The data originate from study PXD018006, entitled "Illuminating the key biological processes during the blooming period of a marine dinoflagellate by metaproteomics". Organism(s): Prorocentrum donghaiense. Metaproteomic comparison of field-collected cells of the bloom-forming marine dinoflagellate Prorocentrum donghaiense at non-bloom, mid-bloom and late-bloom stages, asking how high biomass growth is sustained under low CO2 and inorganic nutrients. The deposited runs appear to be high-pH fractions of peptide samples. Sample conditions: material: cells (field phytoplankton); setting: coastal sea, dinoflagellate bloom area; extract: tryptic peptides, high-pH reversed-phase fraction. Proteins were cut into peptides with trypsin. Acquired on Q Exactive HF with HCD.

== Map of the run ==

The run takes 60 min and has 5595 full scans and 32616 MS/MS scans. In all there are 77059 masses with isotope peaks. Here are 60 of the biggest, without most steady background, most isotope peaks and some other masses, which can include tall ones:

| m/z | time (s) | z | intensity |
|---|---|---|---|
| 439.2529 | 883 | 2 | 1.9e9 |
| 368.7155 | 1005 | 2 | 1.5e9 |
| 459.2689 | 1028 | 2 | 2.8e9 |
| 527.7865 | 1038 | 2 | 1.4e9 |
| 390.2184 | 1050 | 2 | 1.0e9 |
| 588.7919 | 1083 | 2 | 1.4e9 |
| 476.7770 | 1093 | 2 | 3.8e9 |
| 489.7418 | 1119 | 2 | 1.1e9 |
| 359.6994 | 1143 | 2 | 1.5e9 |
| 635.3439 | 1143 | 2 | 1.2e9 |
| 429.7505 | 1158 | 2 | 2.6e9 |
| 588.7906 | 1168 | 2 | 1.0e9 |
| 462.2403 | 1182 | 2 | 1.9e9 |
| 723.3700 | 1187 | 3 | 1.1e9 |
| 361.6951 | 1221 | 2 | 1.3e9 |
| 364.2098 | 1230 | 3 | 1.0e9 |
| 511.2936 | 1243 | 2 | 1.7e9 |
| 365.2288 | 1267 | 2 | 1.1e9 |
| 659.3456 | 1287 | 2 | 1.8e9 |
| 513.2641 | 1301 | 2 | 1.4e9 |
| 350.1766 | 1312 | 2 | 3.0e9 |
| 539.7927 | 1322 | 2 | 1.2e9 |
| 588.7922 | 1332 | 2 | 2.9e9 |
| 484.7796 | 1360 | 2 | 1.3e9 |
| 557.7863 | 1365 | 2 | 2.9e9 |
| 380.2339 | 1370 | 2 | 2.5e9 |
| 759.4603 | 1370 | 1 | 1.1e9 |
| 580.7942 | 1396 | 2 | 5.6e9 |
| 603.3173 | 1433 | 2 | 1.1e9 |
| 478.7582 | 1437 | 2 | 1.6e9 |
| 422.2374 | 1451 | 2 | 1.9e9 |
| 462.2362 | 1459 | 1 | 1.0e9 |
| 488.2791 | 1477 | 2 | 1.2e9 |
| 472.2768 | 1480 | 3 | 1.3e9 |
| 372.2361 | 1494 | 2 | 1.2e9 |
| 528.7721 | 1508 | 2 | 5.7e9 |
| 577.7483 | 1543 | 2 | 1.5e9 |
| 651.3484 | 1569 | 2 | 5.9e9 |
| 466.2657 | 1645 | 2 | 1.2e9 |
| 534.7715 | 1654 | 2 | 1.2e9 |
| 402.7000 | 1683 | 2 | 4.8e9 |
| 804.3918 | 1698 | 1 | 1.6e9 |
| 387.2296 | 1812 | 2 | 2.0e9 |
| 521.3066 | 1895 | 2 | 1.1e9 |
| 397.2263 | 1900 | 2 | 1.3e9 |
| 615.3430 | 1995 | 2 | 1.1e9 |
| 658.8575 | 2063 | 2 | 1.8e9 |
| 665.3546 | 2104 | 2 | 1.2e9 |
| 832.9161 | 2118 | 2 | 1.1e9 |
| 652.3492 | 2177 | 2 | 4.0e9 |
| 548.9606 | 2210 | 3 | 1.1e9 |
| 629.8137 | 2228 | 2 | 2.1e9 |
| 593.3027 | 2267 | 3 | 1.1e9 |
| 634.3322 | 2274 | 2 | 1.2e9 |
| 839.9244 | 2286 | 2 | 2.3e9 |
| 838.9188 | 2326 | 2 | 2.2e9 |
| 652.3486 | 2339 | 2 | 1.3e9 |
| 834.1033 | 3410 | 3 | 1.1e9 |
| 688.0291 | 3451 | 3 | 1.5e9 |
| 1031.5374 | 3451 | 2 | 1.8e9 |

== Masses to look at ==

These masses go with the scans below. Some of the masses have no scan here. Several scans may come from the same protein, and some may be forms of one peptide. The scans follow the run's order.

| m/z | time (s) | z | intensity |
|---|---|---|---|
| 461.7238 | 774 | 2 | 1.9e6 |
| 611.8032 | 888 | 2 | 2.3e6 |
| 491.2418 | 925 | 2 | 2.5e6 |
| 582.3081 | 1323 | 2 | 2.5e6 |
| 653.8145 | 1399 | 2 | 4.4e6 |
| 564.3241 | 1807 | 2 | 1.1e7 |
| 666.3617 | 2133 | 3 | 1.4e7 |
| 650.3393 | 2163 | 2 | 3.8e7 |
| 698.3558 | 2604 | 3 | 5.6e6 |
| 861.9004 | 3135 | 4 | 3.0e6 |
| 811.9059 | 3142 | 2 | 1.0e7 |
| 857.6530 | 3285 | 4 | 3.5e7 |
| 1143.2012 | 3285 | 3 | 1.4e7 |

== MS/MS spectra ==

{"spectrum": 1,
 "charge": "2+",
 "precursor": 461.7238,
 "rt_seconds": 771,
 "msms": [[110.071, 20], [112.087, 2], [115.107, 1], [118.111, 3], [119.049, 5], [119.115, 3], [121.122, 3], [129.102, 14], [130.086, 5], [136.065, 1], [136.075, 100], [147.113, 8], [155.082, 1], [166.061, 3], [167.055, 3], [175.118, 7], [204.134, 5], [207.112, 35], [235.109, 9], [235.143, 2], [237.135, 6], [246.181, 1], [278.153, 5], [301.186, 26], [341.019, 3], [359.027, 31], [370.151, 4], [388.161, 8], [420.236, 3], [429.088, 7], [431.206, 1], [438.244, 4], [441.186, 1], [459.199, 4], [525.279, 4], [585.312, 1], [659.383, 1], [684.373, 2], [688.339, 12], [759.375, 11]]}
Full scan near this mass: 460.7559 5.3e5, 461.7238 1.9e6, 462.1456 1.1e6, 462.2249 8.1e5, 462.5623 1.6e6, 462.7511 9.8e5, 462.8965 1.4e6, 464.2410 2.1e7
Annotated peaks:
imm Y: 136.075
a(2): 207.112
y(3): 301.186
imm H: 110.071
y(1)-H2O: 129.102
y(6): 688.339
y(7): 759.375
b(2): 235.109
y(1): 147.113
int(YSH): 388.161
y(1)-NH3: 130.086
y(2): 204.134
int(YSH-H2O): 370.151
int(AYSH): 459.199
y(4): 438.244
y(5): 525.279
y(4)-H2O: 420.236
int(PG): 155.082
Sequences that fit:
* YAYSHPGK, 99%

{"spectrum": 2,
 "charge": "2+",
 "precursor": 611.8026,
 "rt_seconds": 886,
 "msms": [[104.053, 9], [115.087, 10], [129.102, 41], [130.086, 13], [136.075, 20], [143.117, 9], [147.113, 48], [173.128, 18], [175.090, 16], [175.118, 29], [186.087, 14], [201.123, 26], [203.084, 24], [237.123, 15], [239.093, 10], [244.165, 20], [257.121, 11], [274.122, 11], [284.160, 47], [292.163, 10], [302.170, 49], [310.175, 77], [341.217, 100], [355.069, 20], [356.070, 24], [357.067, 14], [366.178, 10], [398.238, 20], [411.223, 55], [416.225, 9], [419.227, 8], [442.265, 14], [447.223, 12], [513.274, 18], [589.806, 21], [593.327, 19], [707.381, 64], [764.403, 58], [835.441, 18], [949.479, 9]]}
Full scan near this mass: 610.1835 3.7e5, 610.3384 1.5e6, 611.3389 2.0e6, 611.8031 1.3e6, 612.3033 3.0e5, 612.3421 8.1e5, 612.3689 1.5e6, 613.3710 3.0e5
Annotated peaks:
y(7): 707.381
y(8): 764.403
y(1): 175.118
b(2): 203.084
y(9): 835.441
y(5): 513.274
a(2): 175.090
b(3): 274.122
int(AAN): 257.121
int(PPP): 292.163
y(4): 416.225
imm M: 104.053
y(10): 949.479
Sequences that fit:
* MAANAGPPPPSGR, 99%

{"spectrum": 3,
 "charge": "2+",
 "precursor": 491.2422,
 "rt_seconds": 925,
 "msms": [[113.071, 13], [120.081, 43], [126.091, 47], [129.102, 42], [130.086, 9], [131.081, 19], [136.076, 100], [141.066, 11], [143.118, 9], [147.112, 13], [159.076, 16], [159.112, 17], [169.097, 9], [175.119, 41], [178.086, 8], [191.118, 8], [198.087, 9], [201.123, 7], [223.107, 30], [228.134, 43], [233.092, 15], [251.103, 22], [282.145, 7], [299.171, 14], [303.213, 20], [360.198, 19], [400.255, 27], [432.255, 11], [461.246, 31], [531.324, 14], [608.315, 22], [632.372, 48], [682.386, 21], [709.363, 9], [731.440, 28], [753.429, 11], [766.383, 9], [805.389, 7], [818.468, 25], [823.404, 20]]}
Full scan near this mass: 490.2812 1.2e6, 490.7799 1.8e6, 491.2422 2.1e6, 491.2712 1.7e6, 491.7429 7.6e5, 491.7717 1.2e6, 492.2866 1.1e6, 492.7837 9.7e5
Annotated peaks:
imm F: 120.081
y(1): 175.119
y(5): 461.246
y(6): 608.315
y(9): 823.404
y(4): 360.198
a(2): 131.081
b(2): 159.076
b(2)-H2O: 141.066
y(8): 766.383
b(3)-H2O: 198.087
y(7): 709.363
y(9)-H2O: 805.389
Sequences that fit:
* GTGGTFTGAGR, 99%

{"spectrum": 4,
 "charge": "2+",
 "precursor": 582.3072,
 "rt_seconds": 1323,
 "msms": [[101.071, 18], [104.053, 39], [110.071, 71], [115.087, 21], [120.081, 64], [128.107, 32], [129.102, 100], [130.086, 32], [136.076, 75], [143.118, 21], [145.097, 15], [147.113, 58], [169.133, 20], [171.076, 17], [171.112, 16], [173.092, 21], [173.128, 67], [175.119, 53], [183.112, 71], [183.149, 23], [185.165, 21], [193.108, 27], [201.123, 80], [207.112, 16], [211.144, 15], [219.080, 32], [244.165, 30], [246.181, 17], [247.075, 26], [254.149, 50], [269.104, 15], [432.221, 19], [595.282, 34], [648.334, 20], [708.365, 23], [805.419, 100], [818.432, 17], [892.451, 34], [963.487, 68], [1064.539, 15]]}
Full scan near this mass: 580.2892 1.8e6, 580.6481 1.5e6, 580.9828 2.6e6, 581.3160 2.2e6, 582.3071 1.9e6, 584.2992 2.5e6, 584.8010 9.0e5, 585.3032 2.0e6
Annotated peaks:
y(7): 805.419
b(2): 201.123
imm Y: 136.076
b(2)-H2O: 183.112
y(9): 963.487
a(2): 173.128
y(1): 175.119
b(3)-H2O: 254.149
y(5): 595.282
y(8): 892.451
a(3): 244.165
y(6): 708.365
int(PL-CO): 183.149
int(TA): 173.092
y(4): 432.221
int(PL): 211.144
y(10): 1064.539
int(TA-CO): 145.097
Sequences that fit:
* VTASPLYAGER, 99%

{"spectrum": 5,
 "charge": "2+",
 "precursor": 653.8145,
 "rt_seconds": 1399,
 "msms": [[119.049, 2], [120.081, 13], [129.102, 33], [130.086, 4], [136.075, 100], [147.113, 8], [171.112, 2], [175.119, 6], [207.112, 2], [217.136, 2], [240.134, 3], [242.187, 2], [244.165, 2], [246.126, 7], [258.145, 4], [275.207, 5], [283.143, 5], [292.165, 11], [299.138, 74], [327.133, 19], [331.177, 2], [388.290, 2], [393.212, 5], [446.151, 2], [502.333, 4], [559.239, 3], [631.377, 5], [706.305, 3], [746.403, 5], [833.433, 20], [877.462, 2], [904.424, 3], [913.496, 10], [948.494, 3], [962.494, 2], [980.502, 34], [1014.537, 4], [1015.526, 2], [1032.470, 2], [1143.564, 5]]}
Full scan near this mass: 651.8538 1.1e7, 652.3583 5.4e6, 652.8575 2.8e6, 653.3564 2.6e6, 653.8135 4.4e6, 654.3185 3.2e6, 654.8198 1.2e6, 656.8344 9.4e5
Annotated peaks:
imm Y: 136.075
a(2): 299.138
y(8): 980.502
y(1)-H2O: 129.102
y(7): 833.433
b(2): 327.133
imm F: 120.081
y(1): 147.113
y(5): 631.377
y(2): 275.207
y(9): 1143.564
y(6): 746.403
y(1)-NH3: 130.086
y(4): 502.333
y(8)-H2O: 962.494
int(LK): 242.187
int(SDEN): 446.151
y(3): 388.290
Sequences that fit:
* YYFSDENLKK, 90%

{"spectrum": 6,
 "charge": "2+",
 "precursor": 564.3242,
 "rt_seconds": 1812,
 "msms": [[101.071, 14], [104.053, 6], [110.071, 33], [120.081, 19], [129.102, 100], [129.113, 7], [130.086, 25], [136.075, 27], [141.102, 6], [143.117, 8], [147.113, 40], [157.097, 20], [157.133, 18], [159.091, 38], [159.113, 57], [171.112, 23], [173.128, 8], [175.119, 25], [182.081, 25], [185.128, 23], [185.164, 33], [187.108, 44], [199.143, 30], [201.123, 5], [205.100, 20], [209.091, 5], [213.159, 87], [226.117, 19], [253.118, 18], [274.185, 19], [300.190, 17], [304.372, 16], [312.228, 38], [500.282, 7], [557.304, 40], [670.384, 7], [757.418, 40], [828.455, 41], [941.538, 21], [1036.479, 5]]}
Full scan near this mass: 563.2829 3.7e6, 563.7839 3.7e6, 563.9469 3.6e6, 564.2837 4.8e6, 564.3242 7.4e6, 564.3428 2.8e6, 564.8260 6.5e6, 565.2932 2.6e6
Annotated peaks:
a(2): 159.113
b(2): 187.108
y(8): 828.455
y(5): 557.304
y(7): 757.418
y(1): 175.119
y(9): 941.538
y(2): 274.185
b(3): 300.190
imm R: 129.113
y(6): 670.384
y(4): 500.282
Sequences that fit:
* SVIASLGPEVR, 99%

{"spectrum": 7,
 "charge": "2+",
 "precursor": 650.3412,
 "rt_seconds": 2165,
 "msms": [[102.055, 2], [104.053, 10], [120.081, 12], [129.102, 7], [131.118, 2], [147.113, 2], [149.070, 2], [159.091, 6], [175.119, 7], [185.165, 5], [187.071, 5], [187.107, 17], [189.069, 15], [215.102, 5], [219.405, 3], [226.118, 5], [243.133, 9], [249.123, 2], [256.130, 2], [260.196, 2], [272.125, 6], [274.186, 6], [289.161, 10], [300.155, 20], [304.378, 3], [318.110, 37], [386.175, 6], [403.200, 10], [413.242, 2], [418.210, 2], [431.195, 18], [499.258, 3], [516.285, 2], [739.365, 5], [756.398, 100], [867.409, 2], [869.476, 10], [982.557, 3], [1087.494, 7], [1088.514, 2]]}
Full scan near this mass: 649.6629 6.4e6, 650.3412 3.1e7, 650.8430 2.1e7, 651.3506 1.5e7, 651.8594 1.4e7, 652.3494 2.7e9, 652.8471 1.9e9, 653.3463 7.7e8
Annotated peaks:
y(6): 756.398
b(3): 318.110
int(GEL): 300.155
b(4): 431.195
b(2): 189.069
y(7): 869.476
y(2): 289.161
imm M: 104.053
a(4): 403.200
int(EL): 243.133
y(1): 175.119
int(PQ): 226.118
y(6)-NH3: 739.365
int(GE): 187.071
y(8): 982.557
imm E: 102.055
int(GELI): 413.242
Sequences that fit:
* MGELIPQLENR, 99%

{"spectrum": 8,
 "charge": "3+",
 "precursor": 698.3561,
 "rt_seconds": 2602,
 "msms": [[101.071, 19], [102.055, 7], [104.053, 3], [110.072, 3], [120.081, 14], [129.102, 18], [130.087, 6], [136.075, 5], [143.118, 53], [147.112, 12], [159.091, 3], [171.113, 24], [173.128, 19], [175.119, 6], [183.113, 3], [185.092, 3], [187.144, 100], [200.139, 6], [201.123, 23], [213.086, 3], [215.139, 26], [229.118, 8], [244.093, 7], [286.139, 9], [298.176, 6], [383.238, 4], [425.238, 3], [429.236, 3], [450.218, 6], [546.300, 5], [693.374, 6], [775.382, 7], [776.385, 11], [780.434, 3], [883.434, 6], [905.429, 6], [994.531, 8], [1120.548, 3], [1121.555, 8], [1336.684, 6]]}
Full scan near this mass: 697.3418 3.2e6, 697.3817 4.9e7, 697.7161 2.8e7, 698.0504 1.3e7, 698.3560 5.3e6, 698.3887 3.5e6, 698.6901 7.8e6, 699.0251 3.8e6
Annotated peaks:
a(2): 143.118
b(2): 171.113
imm Q: 101.071
y(1)-H2O: 129.102
imm F: 120.081
y(1): 147.112
y(8): 994.531
imm E: 102.055
y(11): 1336.684
y(5): 693.374
y(1)-NH3: 130.087
imm Y: 136.075
y(4): 546.300
y(3): 383.238
imm H: 110.072
Sequences that fit:
* AVETENIDQVSTLFYHVK, 90%

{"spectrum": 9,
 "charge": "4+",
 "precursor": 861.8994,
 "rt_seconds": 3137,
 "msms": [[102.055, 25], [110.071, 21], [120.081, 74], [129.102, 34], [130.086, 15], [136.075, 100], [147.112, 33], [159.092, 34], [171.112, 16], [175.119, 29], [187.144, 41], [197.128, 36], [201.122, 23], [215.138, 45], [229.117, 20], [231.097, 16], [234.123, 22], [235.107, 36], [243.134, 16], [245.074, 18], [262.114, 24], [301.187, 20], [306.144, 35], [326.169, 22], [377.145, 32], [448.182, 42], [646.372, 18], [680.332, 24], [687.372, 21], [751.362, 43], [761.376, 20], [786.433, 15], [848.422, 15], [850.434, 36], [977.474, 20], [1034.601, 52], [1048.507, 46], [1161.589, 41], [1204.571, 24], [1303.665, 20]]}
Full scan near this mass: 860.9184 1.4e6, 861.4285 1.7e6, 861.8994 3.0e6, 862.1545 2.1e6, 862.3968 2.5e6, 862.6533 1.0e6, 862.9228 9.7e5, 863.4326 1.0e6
Annotated peaks:
imm Y: 136.075
imm F: 120.081
y(7): 751.362
y(8): 850.434
y(1)-H2O: 129.102
imm W: 159.092
y(1): 147.112
int(DFGG): 377.145
a(1): 102.055
y(6): 680.332
imm H: 110.071
b(2): 245.074
y(1)-NH3: 130.086
y(8)-CH4SO: 786.433
Sequences that fit:
* EDFGGPESAWHGHADPNLTYAVELVATM(ox)GLDK isolated at M+1, 30%
* EDFGGPESAWHGHADPN(deam)LTYAVELVATM(ox)GLDK, 30%
* anything else, 40%

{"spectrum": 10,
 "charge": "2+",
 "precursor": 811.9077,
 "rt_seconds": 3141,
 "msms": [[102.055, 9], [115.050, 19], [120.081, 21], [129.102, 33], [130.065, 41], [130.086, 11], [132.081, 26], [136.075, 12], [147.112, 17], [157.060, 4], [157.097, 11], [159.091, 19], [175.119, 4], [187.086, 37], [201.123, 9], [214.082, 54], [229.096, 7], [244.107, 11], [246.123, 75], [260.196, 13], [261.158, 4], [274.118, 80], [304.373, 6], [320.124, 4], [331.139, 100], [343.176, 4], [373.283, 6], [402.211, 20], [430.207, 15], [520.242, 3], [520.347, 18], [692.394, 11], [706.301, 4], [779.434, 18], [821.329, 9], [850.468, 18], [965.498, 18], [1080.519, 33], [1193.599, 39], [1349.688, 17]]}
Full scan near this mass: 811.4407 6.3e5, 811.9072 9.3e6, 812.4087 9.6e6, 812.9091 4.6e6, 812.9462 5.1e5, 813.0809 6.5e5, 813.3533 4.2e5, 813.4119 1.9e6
Annotated peaks:
b(3): 331.139
b(2): 274.118
a(2): 246.123
y(11): 1193.599
y(10): 1080.519
y(1)-H2O: 129.102
imm F: 120.081
a(4): 402.211
imm W: 159.091
y(4): 520.347
y(9): 965.498
y(8): 850.468
y(7): 779.434
y(13): 1349.688
y(1): 147.112
b(4): 430.207
y(2): 260.196
y(1)-NH3: 130.086
y(6): 692.394
int(GV): 157.097
int(WG): 244.107
y(3): 373.283
int(FL): 261.158
int(WGV): 343.176
int(GDF): 320.124
Sequences that fit:
* SWGVLDDASGDFLLK, 99%

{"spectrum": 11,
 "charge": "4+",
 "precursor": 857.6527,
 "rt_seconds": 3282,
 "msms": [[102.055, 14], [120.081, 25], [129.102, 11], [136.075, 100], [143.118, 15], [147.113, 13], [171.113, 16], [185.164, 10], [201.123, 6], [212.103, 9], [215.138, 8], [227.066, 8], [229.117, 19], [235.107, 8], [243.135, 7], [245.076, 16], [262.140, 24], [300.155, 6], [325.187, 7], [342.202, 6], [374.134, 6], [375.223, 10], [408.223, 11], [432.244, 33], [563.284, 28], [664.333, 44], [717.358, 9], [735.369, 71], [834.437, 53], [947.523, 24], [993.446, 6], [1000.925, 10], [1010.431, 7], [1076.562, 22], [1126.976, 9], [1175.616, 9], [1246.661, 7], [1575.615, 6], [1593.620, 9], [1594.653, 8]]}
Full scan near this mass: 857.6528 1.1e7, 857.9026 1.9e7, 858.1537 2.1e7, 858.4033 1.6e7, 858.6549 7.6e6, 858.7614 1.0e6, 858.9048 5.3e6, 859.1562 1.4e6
Annotated peaks:
imm Y: 136.075
y(7): 735.369
y(8): 834.437
y(6): 664.333
y(4): 432.244
y(5): 563.284
imm F: 120.081
y(9): 947.523
y(2): 262.140
y(10): 1076.562
int(VE): 229.117
b(2): 245.076
int(AV): 171.113
int(AV-CO): 143.118
a(1): 102.055
y(1): 147.113
y(1)-H2O: 129.102
y(3): 375.223
b(19)-H2O^2: 1000.925
int(PN): 212.103
b(21)^2: 1126.976
y(7)-H2O: 717.358
b(15): 1593.620
b(2)-H2O: 227.066
int(YA): 235.107
int(LT): 215.138
int(EL): 243.135
int(PNL): 325.187
y(12): 1246.661
int(AVE): 300.155
b(3)-H2O: 374.134
int(VE-CO): 201.123
int(VEL): 342.202
b(15)-H2O: 1575.615
Sequences that fit:
* EDFGGPESAWHGHADPNLTYAVELVATMGLDK, 90%

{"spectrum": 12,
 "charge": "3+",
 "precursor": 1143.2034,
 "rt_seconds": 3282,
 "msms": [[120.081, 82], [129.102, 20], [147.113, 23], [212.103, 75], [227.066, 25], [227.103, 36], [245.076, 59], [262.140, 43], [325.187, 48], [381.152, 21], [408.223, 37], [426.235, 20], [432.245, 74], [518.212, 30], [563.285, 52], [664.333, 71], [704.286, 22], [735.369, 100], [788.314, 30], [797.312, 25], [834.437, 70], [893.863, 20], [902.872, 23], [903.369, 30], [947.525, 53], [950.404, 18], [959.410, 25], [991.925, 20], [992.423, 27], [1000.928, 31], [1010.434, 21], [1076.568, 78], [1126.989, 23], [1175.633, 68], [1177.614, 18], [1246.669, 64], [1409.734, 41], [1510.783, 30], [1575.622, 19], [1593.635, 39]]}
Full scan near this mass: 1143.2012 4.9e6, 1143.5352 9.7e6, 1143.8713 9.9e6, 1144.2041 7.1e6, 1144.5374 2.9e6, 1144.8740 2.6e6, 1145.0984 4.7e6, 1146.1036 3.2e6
Same neutral mass as scan 11, at another charge and at about the same time. Recurring here: that scan's y(4), y(5), y(6), y(7), y(8), y(9), y(10) and y(12).
Annotated peaks:
y(7): 735.369
imm F: 120.081
y(10): 1076.568
int(PN): 212.103
y(4): 432.245
y(6): 664.333
y(8): 834.437
y(11): 1175.633
y(12): 1246.669
b(2): 245.076
y(9): 947.525
y(5): 563.285
int(PNL): 325.187
y(2): 262.140
y(13): 1409.734
b(15): 1593.635
int(PE): 227.103
b(19)-H2O^2: 1000.928
y(14): 1510.783
b(17)^2 iso1: 903.369
b(15)-H2O^2: 788.314
b(18)^2: 959.410
b(2)-H2O: 227.066
b(21)^2: 1126.989
b(17)^2: 902.872
y(1): 147.113
b(13)^2: 704.286
int(GHAD): 381.152
y(1)-H2O: 129.102
int(PNLT): 426.235
b(17)-H2O^2: 893.863
b(15)-H2O: 1575.622
b(18)-H2O^2: 950.404
Sequences that fit:
* EDFGGPESAWHGHADPNLTYAVELVATMGLDK, 99%

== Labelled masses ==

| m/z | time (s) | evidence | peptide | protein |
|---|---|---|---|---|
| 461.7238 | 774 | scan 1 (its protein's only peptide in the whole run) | YAYSHPGK | GOST seven transmembrane domain-containing protein (A0ABN9WII3) (rests on one peptide) |
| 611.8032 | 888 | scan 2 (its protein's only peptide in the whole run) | MAANAGPPPPSGR | RNA helicase (A0ABN9QJ04) (rests on one peptide) |
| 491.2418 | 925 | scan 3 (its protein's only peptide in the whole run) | GTGGTFTGAGR | Tryptophan synthase beta chain-like PALP domain-containing protein (A0ABN9W677) (rests on one peptide) |
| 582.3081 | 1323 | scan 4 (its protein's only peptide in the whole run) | VTASPLYAGER | Plastid lipid-associated protein/fibrillin conserved domain-containing protein (A0ABN9TFF3) (rests on one peptide) |
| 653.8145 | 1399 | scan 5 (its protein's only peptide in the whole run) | YYFSDENLKK | HTH La-type RNA-binding domain-containing protein (A0ABN9RFS3) (rests on one peptide) |
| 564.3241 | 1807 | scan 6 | SVIASLGPEVR | Uncharacterized protein (A0ABN9RG85) |
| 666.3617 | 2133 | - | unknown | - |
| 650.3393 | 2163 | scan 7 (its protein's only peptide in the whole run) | MGELIPQLENR | Signal recognition particle 19 kDa protein (A0ABN9UL05) (rests on one peptide) |
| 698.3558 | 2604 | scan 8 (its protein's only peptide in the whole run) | AVETENIDQVSTLFYHVK | JmjC domain-containing protein (A0ABN9UHV8) (rests on one peptide) |
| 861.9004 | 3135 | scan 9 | EDFGGPESAWHGHADPNLTYAVELVATM(ox)GLDK isolated at M+1 (only a guess) | phosphoglucomutase (alpha-D-glucose-1,6-bisphosphate-dependent) (A0ABN9PEB7), if the peptide is right |
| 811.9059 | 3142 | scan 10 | SWGVLDDASGDFLLK | Uncharacterized protein (A0ABN9RG85) |
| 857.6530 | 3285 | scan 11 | EDFGGPESAWHGHADPNLTYAVELVATMGLDK | phosphoglucomutase (alpha-D-glucose-1,6-bisphosphate-dependent) (A0ABN9PEB7) |
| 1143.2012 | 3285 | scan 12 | EDFGGPESAWHGHADPNLTYAVELVATMGLDK | phosphoglucomutase (alpha-D-glucose-1,6-bisphosphate-dependent) (A0ABN9PEB7) |

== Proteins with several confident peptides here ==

- Scans 6 and 10: 2 peptides of Uncharacterized protein (PCOR1329_LOCUS20268, A0ABN9RG85, Prorocentrum cordatum). These scans cover residues 132-146 and 247-257 of its 604 residues.